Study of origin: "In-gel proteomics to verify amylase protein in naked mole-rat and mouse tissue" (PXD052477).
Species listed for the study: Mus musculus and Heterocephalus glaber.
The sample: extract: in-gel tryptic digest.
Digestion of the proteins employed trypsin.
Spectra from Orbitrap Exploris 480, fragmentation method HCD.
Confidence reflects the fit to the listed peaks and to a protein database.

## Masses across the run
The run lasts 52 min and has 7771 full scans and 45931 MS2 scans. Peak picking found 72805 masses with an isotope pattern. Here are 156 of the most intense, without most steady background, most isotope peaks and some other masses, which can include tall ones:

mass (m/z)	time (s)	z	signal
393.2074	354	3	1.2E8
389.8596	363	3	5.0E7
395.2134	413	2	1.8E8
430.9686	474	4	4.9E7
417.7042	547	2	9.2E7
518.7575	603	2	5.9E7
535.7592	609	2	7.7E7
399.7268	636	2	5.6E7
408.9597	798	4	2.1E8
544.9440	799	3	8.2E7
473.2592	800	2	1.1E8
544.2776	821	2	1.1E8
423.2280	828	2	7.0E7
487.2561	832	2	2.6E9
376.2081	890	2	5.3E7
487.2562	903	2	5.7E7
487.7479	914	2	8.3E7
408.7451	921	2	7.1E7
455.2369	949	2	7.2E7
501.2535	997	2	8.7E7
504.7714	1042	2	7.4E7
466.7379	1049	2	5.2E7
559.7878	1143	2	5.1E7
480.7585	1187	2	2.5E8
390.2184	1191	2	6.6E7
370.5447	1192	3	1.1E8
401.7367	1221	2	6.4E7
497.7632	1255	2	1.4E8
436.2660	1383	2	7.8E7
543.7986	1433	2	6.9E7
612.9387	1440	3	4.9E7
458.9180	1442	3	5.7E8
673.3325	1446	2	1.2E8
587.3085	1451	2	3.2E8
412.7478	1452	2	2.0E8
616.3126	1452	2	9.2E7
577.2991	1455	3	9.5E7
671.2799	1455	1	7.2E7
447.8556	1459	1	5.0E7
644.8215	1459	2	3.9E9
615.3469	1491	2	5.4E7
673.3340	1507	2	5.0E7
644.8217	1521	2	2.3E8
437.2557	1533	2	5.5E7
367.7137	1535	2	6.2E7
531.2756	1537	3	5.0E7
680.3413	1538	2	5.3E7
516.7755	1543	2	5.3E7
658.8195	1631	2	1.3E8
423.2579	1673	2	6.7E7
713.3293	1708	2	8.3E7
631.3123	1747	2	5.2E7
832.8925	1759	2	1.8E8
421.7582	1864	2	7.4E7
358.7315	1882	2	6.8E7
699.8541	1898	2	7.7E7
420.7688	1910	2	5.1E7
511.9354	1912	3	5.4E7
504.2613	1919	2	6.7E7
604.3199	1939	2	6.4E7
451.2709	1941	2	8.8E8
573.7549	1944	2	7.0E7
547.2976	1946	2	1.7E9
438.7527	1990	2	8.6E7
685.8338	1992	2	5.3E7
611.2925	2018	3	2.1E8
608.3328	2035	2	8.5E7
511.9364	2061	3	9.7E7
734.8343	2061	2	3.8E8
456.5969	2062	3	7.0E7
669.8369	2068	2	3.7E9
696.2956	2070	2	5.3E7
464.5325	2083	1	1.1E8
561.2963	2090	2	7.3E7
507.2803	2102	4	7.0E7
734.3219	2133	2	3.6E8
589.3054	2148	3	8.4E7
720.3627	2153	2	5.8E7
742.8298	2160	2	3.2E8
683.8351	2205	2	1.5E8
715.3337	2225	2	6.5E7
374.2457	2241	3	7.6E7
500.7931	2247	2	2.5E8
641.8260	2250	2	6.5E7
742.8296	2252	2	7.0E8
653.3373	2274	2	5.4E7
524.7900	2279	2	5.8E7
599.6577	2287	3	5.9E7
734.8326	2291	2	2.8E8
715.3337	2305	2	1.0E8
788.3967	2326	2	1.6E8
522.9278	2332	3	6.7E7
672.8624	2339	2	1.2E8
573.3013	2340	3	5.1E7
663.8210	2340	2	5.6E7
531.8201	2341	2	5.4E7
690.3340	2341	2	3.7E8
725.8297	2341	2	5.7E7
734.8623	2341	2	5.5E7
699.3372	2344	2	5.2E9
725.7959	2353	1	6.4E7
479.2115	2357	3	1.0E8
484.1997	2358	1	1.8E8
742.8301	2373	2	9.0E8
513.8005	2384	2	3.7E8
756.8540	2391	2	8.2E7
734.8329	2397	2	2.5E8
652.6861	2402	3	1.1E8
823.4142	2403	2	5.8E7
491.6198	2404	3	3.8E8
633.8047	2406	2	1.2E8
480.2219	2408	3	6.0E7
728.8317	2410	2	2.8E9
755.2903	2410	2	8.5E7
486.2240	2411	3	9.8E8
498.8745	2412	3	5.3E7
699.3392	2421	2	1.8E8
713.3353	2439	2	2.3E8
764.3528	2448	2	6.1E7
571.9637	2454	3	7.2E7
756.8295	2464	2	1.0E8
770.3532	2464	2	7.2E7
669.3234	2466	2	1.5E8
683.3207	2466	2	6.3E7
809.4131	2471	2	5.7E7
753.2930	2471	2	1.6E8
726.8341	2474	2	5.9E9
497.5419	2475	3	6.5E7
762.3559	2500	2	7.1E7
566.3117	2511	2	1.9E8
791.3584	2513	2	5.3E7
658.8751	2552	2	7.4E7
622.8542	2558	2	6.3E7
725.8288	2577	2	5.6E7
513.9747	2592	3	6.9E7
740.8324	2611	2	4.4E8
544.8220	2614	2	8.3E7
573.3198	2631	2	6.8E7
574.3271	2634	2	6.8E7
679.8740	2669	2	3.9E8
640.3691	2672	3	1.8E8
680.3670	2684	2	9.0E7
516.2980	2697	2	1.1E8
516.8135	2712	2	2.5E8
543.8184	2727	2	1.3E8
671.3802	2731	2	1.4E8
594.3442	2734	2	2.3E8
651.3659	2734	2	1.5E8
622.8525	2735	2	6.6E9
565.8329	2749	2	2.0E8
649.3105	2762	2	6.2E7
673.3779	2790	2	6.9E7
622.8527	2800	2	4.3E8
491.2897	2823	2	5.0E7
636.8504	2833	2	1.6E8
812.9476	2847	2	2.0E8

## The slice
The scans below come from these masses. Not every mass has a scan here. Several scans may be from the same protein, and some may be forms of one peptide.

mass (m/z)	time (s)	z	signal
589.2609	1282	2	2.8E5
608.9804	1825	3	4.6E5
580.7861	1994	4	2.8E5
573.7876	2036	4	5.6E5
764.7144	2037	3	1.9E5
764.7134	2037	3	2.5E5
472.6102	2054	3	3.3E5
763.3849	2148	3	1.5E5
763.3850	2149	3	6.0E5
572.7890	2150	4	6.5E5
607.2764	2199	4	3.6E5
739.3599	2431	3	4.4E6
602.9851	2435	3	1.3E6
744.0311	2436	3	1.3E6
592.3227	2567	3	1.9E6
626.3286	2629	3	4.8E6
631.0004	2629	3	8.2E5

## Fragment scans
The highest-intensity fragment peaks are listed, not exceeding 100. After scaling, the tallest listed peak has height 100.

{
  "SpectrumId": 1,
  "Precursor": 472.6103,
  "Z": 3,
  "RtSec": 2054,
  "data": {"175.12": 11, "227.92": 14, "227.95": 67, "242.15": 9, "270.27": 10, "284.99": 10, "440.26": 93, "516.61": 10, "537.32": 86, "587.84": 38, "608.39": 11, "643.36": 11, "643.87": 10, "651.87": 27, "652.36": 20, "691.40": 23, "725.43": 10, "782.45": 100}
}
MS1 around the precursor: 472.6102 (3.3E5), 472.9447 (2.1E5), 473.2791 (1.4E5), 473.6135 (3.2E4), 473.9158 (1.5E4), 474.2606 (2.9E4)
Likeliest peptide: LQLRVDGPPPAPR
Reliability: 0.99
Source protein: Alpha-1B-glycoprotein (GW7_05599, G5B7K8, Heterocephalus glaber)
Fragment assignments: b7 = 782.45 | y4 = 440.26 | y5 = 537.32 | y11(2+) = 587.84 | y12(2+) = 651.87 | y7 = 691.40 | y12-NH3(2+) = 643.36 | y1 = 175.12 | b6 = 725.43 | b2 = 242.15

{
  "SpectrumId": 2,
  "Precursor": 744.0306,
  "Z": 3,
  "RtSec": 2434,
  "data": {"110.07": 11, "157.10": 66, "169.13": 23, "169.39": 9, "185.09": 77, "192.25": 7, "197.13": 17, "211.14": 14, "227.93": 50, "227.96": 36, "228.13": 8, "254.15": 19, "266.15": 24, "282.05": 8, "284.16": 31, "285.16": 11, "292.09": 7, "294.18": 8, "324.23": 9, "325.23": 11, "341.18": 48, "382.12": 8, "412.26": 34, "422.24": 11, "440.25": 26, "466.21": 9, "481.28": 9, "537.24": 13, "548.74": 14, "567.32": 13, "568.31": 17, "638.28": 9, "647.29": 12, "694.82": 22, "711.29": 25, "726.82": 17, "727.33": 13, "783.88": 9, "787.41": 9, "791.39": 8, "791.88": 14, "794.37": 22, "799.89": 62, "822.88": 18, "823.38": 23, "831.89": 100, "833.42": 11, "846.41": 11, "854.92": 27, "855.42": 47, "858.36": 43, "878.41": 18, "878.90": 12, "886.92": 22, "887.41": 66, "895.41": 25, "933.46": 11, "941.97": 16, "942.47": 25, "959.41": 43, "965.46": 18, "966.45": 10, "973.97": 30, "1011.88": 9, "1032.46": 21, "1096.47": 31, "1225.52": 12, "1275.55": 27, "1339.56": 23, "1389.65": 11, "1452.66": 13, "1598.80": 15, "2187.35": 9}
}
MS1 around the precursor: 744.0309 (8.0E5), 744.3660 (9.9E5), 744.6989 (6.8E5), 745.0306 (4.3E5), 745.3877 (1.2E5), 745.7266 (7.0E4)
Likeliest peptide: SPVGVQPILNEHTFC[+71.0371]AGM[+15.9949]SR
Reliability: 0.90
Source protein: Haptoglobin (Hp, A0A0A7HRP8, Heterocephalus glaber)
Fragment assignments: y14(2+) = 831.89 | b2 = 185.09 | a2 = 157.10 | y15-NH3(2+) = 887.41 | y14-CH4SO(2+) = 799.89 | b4 = 341.18 | y8 = 959.41 | y7 = 858.36 | a5 = 412.26 | b3 = 284.16 | y9 = 1096.47 | y17(2+) = 973.97 | y11-CH4SO = 1275.55 | b5 = 440.25 | y17-CH4SO(2+) 13C = 942.47 | y6 = 711.29 | y8-CH4SO = 895.41 | b3-H2O = 266.15 | y14-NH3(2+) = 823.38 | int PV-CO = 169.13 | y11 = 1339.56 | y7-CH4SO = 794.37 | y15-H2O(2+) = 886.92 | y12-CH4SO(2+) = 694.82 | int PVG = 254.15 | y17-NH3(2+) = 965.46 | y14-H2O(2+) = 822.88 | y12(2+) = 726.82 | int PV = 197.13 | b6 = 568.31 | y17-CH4SO(2+) = 941.97 | int PI = 211.14 | y9(2+) = 548.74 | int PILNE = 567.32 | y12 = 1452.66 | y5 = 537.24 | y10 = 1225.52 | y6-CH4SO = 647.29 | imm. H = 110.07 | int GVQ = 285.16 | b5-H2O = 422.24 | int PIL = 324.23 | y4 = 466.21 | int PVGVQ = 481.28 | int VQ = 228.13 | int GM[+15.9949]S = 292.09

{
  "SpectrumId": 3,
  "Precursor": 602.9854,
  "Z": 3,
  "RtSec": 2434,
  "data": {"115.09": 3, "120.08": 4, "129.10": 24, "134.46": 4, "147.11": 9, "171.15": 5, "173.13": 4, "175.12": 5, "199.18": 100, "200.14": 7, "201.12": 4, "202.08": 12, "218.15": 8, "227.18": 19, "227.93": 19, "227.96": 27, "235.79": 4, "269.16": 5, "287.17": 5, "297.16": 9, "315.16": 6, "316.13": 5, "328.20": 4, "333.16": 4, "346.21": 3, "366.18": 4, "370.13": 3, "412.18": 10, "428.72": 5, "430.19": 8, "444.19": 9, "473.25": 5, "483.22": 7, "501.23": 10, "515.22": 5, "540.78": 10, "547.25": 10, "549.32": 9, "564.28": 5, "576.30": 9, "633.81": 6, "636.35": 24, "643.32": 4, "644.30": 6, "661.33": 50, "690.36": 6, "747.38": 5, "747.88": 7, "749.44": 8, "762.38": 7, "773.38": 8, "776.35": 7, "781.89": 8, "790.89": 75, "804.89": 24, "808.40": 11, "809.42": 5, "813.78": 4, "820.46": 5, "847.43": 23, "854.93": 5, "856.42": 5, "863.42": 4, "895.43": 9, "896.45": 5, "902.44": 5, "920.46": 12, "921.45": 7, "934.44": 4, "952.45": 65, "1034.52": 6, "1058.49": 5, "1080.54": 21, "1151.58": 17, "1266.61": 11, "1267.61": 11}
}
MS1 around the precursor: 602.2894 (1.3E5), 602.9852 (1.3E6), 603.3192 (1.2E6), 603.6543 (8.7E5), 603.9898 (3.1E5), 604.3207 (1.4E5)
Likeliest peptide: IIGGSLDAKGSFPW[+31.9898]QAK
Reliability: 0.90
Source protein: Haptoglobin (Hp, A0A0A7HRP8, Heterocephalus glaber)
Fragment assignments: a2 = 199.18 | y15(2+) = 790.89 | y8 = 952.45 | y5 = 661.33 | y1-H2O = 129.10 | y16(2+) = 847.43 | y9 = 1080.54 | b2 = 227.18 | y10 = 1151.58 | int GGS = 202.08 | y6 = 808.40 | y11 13C = 1267.61 | y11 = 1266.61 | y9(2+) = 540.78 | y4-NH3 = 547.25 | y7 = 895.43 | y1 = 147.11 | int PW[+31.9898]Q = 444.19 | y10(2+) = 576.30 | y15-H2O(2+) = 781.89 | y2 = 218.15 | y2-H2O = 200.14 | y14(2+) = 762.38 | y11(2+) = 633.81 | int DAK = 315.16 | y5-NH3 = 644.30 | y12(2+) = 690.36 | int PW[+31.9898] = 316.13 | y4 = 564.28 | int PW[+31.9898]QA = 515.22 | y2-NH3 = 201.12 | y8-H2O = 934.44 | y3-H2O = 328.20 | imm. F = 120.08 | y3 = 346.21

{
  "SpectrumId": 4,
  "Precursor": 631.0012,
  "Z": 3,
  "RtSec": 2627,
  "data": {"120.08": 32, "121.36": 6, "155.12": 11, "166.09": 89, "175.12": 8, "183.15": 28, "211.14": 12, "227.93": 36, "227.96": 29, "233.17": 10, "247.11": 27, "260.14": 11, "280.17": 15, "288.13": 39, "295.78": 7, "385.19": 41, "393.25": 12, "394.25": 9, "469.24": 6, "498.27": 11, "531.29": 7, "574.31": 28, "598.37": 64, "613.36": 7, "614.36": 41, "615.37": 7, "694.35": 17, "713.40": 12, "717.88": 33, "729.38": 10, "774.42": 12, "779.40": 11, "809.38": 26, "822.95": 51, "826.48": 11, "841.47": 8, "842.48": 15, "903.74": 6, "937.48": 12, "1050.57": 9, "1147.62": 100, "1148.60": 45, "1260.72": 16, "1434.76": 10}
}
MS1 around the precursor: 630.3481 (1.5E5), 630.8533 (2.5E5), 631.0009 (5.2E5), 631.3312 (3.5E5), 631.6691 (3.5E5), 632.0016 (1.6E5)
Likeliest peptide: VM[+15.9949]PIC[+71.0371]LPLKDYAEVGR
Reliability: 0.90
Source protein: Haptoglobin (Hp, A0A0A7HRP8, Heterocephalus glaber)
Fragment assignments: y10 = 1147.62 | y14(2+) = 822.95 | int PIC[+71.0371] = 385.19 | y12(2+) = 717.88 | y10(2+) = 574.31 | b2 = 247.11 | y7 = 809.38 | y6 = 694.35 | y11 = 1260.72 | b3-CH4SO = 280.17 | b4-CH4SO = 393.25 | y13(2+) = 774.42 | y8 = 937.48 | int PIC[+71.0371]L = 498.27 | y12 = 1434.76 | y9 = 1050.57 | y1 = 175.12 | y5 = 531.29 | y8(2+) = 469.24

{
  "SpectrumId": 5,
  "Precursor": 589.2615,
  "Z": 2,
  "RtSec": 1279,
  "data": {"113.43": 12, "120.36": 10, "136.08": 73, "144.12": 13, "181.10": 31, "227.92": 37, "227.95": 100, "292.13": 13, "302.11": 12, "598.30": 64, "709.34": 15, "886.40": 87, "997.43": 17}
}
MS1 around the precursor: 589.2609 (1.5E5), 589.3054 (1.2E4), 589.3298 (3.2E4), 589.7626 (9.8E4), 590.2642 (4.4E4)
Likeliest peptide: YQC[+57.0215]QPYYR
Reliability: 0.70
Also possible: anything else, probability 0.30
Source protein: Haptoglobin (Hp, A0A0A7HRP8, Heterocephalus glaber), if the peptide is right
Fragment assignments: y6 = 886.40 | imm. Y = 136.08 | y4 = 598.30 | y7-NH3 = 997.43 | y5-NH3 = 709.34 | b2 = 292.13

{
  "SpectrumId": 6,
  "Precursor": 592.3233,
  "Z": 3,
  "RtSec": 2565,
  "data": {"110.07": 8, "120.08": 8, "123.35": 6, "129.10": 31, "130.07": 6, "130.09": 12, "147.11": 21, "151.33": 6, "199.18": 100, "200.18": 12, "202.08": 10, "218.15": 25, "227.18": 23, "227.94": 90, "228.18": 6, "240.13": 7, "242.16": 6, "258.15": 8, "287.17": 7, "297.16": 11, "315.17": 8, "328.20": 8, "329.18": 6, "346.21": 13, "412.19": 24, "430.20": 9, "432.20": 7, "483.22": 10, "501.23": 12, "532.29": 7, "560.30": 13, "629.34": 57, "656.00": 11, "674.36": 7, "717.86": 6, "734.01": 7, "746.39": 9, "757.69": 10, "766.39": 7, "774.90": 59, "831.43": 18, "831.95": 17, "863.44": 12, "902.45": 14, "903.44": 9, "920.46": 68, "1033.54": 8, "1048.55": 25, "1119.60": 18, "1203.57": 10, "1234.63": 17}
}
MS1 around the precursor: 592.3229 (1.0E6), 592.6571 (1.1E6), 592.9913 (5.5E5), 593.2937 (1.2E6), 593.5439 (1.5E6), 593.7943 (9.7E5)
Relative to scan 3, the neutral mass is about 31.99 Da lighter. Shared peaks include scan 3's b2, y1, y2 and y3. Shifted by that mass: scan 3's y4 to 532.29, y5 to 629.34, y7 to 863.44, y8 to 920.46, y9 to 1048.55.
Likeliest peptide: IIGGSLDAKGSFPWQAK
Reliability: 0.99
Source protein: Haptoglobin (Hp, A0A0A7HRP8, Heterocephalus glaber)
Fragment assignments: a2 = 199.18 | y8 = 920.46 | y15(2+) = 774.90 | y5 = 629.34 | y1-H2O = 129.10 | y9 = 1048.55 | y2 = 218.15 | b2 = 227.18 | y1 = 147.11 | y16(2+) = 831.43 | y10 = 1119.60 | y11 = 1234.63 | y8-H2O = 902.45 | y10(2+) = 560.30 | y3 = 346.21 | y1-NH3 = 130.09 | y7 = 863.44 | a2 13C = 200.18 | int GGS = 202.08 | y8-NH3 = 903.44 | y14(2+) = 746.39 | int GSL = 258.15 | y3-H2O = 328.20 | int DAK = 315.17 | imm. F = 120.08 | y4 = 532.29 | int GSL-H2O = 240.13 | y12(2+) = 674.36 | y15-NH3(2+) = 766.39 | y13(2+) = 717.86 | y3-NH3 = 329.18

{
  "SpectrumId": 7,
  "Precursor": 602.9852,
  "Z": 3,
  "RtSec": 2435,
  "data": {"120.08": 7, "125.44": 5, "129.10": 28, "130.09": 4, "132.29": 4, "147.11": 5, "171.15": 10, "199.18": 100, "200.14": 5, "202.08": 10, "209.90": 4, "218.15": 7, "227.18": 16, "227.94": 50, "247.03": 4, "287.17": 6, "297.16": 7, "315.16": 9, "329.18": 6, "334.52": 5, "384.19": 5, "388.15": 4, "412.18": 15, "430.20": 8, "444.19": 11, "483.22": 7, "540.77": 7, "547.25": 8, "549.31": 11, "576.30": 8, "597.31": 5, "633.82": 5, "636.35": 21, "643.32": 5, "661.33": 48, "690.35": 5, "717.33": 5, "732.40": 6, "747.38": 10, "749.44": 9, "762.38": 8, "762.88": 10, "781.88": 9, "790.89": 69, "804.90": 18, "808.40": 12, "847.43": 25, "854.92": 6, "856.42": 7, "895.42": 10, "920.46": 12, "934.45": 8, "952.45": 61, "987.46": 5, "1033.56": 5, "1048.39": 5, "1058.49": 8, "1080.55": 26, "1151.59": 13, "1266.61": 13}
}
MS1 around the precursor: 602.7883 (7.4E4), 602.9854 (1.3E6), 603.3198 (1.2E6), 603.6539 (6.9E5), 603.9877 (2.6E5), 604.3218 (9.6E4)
The same precursor as scan 3 and at about the same time. Recurring here: that scan's y10, y10(2+), y11, y11(2+), y12(2+), y14(2+), y15(2+) and y16(2+).
Likeliest peptide: IIGGSLDAKGSFPW[+31.9898]QAK
Reliability: 0.90
Source protein: Haptoglobin (Hp, A0A0A7HRP8, Heterocephalus glaber)
Fragment assignments: a2 = 199.18 | y15(2+) = 790.89 | y8 = 952.45 | y5 = 661.33 | y1-H2O = 129.10 | y9 = 1080.55 | y16(2+) = 847.43 | b2 = 227.18 | y10 = 1151.59 | y11 = 1266.61 | y6 = 808.40 | y14(2+) 13C = 762.88 | int GGS = 202.08 | y15-H2O(2+) = 781.88 | int DAK = 315.16 | y4-NH3 = 547.25 | y10(2+) = 576.30 | y14(2+) = 762.38 | y8-H2O = 934.45 | y2 = 218.15 | imm. F = 120.08 | y9(2+) = 540.77 | y3-NH3 = 329.18 | prec-NH3(3+) = 597.31 | y1 = 147.11 | y11(2+) = 633.82 | y12(2+) = 690.35 | y2-H2O = 200.14 | y1-NH3 = 130.09

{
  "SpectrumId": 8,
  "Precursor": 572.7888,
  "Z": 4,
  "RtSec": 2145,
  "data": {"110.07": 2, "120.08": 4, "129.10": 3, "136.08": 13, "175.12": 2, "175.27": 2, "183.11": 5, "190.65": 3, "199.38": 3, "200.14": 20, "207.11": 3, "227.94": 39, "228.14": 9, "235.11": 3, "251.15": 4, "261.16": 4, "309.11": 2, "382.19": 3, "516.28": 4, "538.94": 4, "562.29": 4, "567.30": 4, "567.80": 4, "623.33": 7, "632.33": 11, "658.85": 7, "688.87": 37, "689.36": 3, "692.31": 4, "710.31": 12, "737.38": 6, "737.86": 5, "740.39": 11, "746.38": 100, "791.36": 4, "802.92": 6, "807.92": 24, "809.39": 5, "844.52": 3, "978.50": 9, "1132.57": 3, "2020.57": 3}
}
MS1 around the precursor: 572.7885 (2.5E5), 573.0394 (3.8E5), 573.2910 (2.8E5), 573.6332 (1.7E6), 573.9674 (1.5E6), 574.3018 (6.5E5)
Likeliest peptide: LHTEGDGVYALNSEKQWVNK
Reliability: 0.90
Source protein: Haptoglobin (Hp, A0A0A7HRP8, Heterocephalus glaber)
Fragment assignments: imm. Y = 136.08 | b7 = 710.31 | y12(2+) = 740.39 | y11(2+) = 658.85 | y10(2+) = 623.33 | b8 = 809.39 | b2 = 251.15 | b7-H2O = 692.31 | b8-H2O = 791.36 | y2 = 261.16 | y1-H2O = 129.10 | y9 = 1132.57 | imm. H = 110.07

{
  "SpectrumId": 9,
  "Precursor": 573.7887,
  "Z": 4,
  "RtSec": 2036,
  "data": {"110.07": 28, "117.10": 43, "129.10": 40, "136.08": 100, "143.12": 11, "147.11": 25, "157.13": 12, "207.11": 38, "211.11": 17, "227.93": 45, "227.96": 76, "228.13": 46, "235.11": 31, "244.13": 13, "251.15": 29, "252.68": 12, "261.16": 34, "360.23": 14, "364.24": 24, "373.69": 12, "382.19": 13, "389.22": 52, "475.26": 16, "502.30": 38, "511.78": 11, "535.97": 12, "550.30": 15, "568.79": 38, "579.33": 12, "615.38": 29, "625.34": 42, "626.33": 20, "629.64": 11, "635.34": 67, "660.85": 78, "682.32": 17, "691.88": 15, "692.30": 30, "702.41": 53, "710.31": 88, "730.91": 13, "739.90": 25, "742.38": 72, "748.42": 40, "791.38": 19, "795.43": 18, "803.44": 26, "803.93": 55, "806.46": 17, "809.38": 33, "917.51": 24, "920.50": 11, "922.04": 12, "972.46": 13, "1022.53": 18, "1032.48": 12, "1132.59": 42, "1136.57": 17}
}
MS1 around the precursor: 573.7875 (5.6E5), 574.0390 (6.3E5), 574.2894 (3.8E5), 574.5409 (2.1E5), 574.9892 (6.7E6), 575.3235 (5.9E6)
Compared with scan 8, the neutral mass is about 4.00 Da heavier. Recurring here: scan 8's b2, b7, b8 and y2. Moved by the same mass, divided by the ion's charge: that scan's y9 to 1136.57, y10(2+) to 625.34, y11(2+) to 660.85, y12(2+) to 742.38.
Likeliest peptide: LHTEGDGVYALNSEKQW[+3.9949]VNK
Reliability: 0.90
Source protein: Haptoglobin (Hp, A0A0A7HRP8, Heterocephalus glaber)
Fragment assignments: imm. Y = 136.08 | b7 = 710.31 | y11(2+) = 660.85 | y12(2+) = 742.38 | int LN = 228.13 | y10(2+) = 625.34 | y1-H2O = 129.10 | y9(2+) = 568.79 | int YA-CO = 207.11 | y2 = 261.16 | b8 = 809.38 | int YA = 235.11 | b7-H2O = 692.30 | b2 = 251.15 | imm. H = 110.07 | y1 = 147.11 | b8-H2O = 791.38 | y8 = 1022.53 | y6 = 806.46 | a7 = 682.32 | y9 = 1136.57 | y4 = 550.30 | y3 = 360.23 | y2-NH3 = 244.13

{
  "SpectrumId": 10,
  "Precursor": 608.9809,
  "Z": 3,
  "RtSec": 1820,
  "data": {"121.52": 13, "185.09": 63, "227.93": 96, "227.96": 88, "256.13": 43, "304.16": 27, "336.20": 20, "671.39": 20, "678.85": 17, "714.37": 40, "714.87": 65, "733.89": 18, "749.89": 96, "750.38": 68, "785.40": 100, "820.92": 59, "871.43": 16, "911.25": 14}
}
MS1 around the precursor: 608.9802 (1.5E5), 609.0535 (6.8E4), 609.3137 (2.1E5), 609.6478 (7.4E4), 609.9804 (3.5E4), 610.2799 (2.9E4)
Likeliest peptide: [+42.0106]-AAAAAAAEREAEPAKEAR
Reliability: 0.90
Source protein: Nischarin (Nisch, A0AAX6Q3B5, Heterocephalus glaber)
Fragment assignments: y15(2+) = 785.40 | y14(2+) = 749.89 | y13(2+) 13C = 714.87 | b2 = 185.09 | y16(2+) = 820.92 | b3 = 256.13 | y13(2+) = 714.37 | y6 = 671.39 | y6(2+) = 336.20 | y12(2+) = 678.85

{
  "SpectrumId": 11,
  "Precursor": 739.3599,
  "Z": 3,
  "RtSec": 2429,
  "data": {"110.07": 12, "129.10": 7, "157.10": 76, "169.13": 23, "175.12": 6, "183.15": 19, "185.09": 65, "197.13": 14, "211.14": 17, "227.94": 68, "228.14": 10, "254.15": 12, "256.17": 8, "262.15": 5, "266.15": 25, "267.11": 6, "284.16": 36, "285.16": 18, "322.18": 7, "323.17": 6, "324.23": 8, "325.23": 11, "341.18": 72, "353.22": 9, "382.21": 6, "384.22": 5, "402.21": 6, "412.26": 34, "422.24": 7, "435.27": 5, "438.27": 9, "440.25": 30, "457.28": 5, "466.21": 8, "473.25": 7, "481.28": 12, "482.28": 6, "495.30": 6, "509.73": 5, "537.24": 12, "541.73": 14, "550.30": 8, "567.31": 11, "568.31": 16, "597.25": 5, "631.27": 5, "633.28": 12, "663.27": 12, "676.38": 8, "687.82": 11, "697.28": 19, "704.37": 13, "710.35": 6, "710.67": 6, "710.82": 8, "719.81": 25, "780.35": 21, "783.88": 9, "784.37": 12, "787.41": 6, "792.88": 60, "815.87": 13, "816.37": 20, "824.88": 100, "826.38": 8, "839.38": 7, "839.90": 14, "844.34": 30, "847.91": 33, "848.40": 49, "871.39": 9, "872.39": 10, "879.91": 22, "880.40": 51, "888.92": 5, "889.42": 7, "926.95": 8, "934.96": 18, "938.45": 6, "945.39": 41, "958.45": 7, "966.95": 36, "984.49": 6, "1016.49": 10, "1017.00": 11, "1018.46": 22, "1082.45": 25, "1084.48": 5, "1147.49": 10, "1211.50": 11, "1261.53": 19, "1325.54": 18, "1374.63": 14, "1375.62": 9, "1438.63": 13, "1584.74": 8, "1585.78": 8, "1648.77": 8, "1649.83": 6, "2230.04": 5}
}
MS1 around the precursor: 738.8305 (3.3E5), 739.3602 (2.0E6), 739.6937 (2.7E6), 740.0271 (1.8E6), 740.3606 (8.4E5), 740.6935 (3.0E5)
Against scan 2, this peptide measures about 14.01 Da lighter. Shared peaks include that scan's b2, b3, b4, b5, b6, y4 and y5. Moved by the same mass, divided by the ion's charge: scan 2's y6 to 697.28, y7 to 844.34, y8 to 945.39, y9 to 1082.45, y9(2+) to 541.73.
Likeliest peptide: SPVGVQPILNEHTFC[+57.0215]AGM[+15.9949]SR
Reliability: 0.99
Source protein: Haptoglobin (Hp, A0A0A7HRP8, Heterocephalus glaber)
Fragment assignments: y14(2+) = 824.88 | a2 = 157.10 | b4 = 341.18 | b2 = 185.09 | y14-CH4SO(2+) = 792.88 | y15-NH3(2+) = 880.40 | y8 = 945.39 | y17(2+) = 966.95 | b3 = 284.16 | a5 = 412.26 | b5 = 440.25 | y7 = 844.34 | b3-H2O = 266.15 | y9 = 1082.45 | y12(2+) = 719.81 | int PV-CO = 169.13 | y15-H2O(2+) = 879.91 | y9-CH4SO = 1018.46 | y7-CH4SO = 780.35 | y14-NH3(2+) = 816.37 | y11-CH4SO = 1261.53 | int PI-CO = 183.15 | y6 = 697.28 | int GVQ = 285.16 | y11 = 1325.54 | y17-CH4SO(2+) = 934.96 | int PI = 211.14 | b6 = 568.31 | int PV = 197.13 | y9(2+) = 541.73 | y14-H2O(2+) = 815.87 | y12 = 1438.63 | int PILNEH = 704.37 | imm. H = 110.07 | y6-CH4SO = 633.28 | int PVG = 254.15 | y5 = 537.24 | y11(2+) = 663.27 | int PVGVQ = 481.28 | int PILNE = 567.31 | y12-CH4SO(2+) = 687.82 | y10 = 1211.50 | y18(2+) = 1016.49 | int VQ = 228.14 | y10-CH4SO = 1147.49 | int PVGV = 353.22 | int VQPI = 438.27 | y14 = 1648.77 | y12-H2O(2+) = 710.82 | y4 = 466.21 | b6-H2O = 550.30 | int PIL = 324.23 | a3 = 256.17 | y15(2+) 13C = 889.42 | y5-CH4SO = 473.25 | b5-H2O = 422.24 | y17-NH3(2+) = 958.45 | y18-CH4SO(2+) = 984.49 | y16(2+) = 938.45 | b4-H2O = 323.17 | y1 = 175.12 | int EH = 267.11 | int GVQP = 382.21 | y4-CH4SO = 402.21 | y15(2+) = 888.92 | y11-CH4SO(2+) = 631.27 | int VGVQ = 384.22 | y2 = 262.15 | y9-CH4SO(2+) = 509.73 | y10-H2O(2+) = 597.25

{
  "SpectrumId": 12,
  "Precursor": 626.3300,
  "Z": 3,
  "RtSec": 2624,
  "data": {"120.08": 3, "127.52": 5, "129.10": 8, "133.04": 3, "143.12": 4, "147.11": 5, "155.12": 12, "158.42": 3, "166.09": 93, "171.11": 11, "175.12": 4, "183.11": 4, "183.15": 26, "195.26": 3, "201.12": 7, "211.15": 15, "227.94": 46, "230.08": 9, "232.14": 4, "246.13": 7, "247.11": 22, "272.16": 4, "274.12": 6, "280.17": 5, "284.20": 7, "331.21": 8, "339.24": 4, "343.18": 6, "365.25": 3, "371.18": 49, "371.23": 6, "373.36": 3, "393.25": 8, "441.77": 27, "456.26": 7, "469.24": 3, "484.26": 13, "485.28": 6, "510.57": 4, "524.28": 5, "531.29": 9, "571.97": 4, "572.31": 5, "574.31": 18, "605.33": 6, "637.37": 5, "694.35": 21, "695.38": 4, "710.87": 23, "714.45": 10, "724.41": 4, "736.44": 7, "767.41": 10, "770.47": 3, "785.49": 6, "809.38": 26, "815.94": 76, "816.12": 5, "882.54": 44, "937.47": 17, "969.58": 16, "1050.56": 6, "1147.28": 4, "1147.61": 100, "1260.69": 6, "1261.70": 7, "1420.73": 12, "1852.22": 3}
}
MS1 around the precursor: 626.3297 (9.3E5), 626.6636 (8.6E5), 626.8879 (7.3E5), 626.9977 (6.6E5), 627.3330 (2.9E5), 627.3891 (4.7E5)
Relative to scan 4, this peptide measures about 14.01 Da lighter. Shared peaks include scan 4's y6, y7, y8, y8(2+), y9, y10, y10(2+) and y11. Shifted by that mass, divided by the ion's charge: scan 4's y12 to 1420.73, y12(2+) to 710.87, y13(2+) to 767.41, y14(2+) to 815.94.
Likeliest peptide: VM[+15.9949]PIC[+57.0215]LPLKDYAEVGR
Reliability: 0.99
Source protein: Haptoglobin (Hp, A0A0A7HRP8, Heterocephalus glaber)
Fragment assignments: y10 = 1147.61 | y14(2+) = 815.94 | int PIC[+57.0215] = 371.18 | y7 = 809.38 | y12(2+) = 710.87 | b2 = 247.11 | y6 = 694.35 | y10(2+) = 574.31 | y8 = 937.47 | int PIC[+57.0215]L = 484.26 | y12 = 1420.73 | y13(2+) = 767.41 | y5 = 531.29 | y3 = 331.21 | b4-CH4SO = 393.25 | y11 13C = 1261.70 | y11 = 1260.69 | y9 = 1050.56 | b3-CH4SO = 280.17 | y1 = 175.12 | y2 = 232.14 | b2-CH4SO = 183.11 | int PLK = 339.24 | y8(2+) = 469.24 | imm. C(cam) = 133.04

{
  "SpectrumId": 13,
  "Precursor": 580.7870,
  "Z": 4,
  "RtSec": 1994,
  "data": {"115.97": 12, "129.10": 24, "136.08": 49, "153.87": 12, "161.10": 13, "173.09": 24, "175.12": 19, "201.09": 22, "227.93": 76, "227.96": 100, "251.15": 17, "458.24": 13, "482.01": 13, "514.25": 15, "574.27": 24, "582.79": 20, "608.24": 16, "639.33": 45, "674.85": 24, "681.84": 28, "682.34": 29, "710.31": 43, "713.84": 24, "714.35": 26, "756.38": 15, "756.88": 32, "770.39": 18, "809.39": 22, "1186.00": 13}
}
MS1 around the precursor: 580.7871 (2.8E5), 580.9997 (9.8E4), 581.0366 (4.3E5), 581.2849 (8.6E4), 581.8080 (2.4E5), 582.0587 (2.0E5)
Likeliest peptide: LHTEGDGVYALNSEKQW[+31.9898]VNK
Reliability: 0.35
Also possible: anything else, probability 0.65
Source protein: Haptoglobin (Hp, A0A0A7HRP8, Heterocephalus glaber), if the peptide is right
Fragment assignments: imm. Y = 136.08 | y10(2+) = 639.33 | b7 = 710.31 | y9-NH3(2+) = 574.27 | y1-H2O = 129.10 | y11(2+) = 674.85 | b8 = 809.39 | y9(2+) = 582.79 | b2 = 251.15 | y12(2+) = 756.38

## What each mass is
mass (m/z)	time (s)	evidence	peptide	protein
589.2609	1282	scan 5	YQC[+57.0215]QPYYR (uncertain)	Haptoglobin (A0A0A7HRP8), if the peptide is right
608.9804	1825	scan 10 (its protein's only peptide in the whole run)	[+42.0106]-AAAAAAAEREAEPAKEAR	Nisch (rests on one peptide)
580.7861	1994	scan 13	LHTEGDGVYALNSEKQW[+31.9898]VNK (only a guess)	Haptoglobin (A0A0A7HRP8), if the peptide is right
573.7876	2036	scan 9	LHTEGDGVYALNSEKQW[+3.9949]VNK	Haptoglobin (A0A0A7HRP8)
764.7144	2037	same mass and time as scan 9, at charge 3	LHTEGDGVYALNSEKQW[+3.9949]VNK	Haptoglobin (A0A0A7HRP8)
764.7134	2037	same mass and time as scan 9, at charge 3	LHTEGDGVYALNSEKQW[+3.9949]VNK	Haptoglobin (A0A0A7HRP8)
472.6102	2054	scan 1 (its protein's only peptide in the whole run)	LQLRVDGPPPAPR	Alpha-1B-glycoprotein (G5B7K8) (rests on one peptide)
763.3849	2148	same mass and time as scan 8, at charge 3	LHTEGDGVYALNSEKQWVNK	Haptoglobin (A0A0A7HRP8)
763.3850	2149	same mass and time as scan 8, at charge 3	LHTEGDGVYALNSEKQWVNK	Haptoglobin (A0A0A7HRP8)
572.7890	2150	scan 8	LHTEGDGVYALNSEKQWVNK	Haptoglobin (A0A0A7HRP8)
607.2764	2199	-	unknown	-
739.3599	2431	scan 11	SPVGVQPILNEHTFC[+57.0215]AGM[+15.9949]SR	Haptoglobin (A0A0A7HRP8)
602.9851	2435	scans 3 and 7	IIGGSLDAKGSFPW[+31.9898]QAK	Haptoglobin (A0A0A7HRP8)
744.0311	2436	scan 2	SPVGVQPILNEHTFC[+71.0371]AGM[+15.9949]SR	Haptoglobin (A0A0A7HRP8)
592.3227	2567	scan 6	IIGGSLDAKGSFPWQAK	Haptoglobin (A0A0A7HRP8)
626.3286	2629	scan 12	VM[+15.9949]PIC[+57.0215]LPLKDYAEVGR	Haptoglobin (A0A0A7HRP8)
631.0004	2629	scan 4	VM[+15.9949]PIC[+71.0371]LPLKDYAEVGR	Haptoglobin (A0A0A7HRP8)

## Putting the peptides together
- Scans 2, 3, 4, 6, 7, 8, 9, 11 and 12: 4 peptides of Haptoglobin (Hp, A0A0A7HRP8, Heterocephalus glaber). These scans cover residues 58-77, 103-119, 203-218 and 267-286 of its 347 residues. Scans 5 and 13 may belong here too.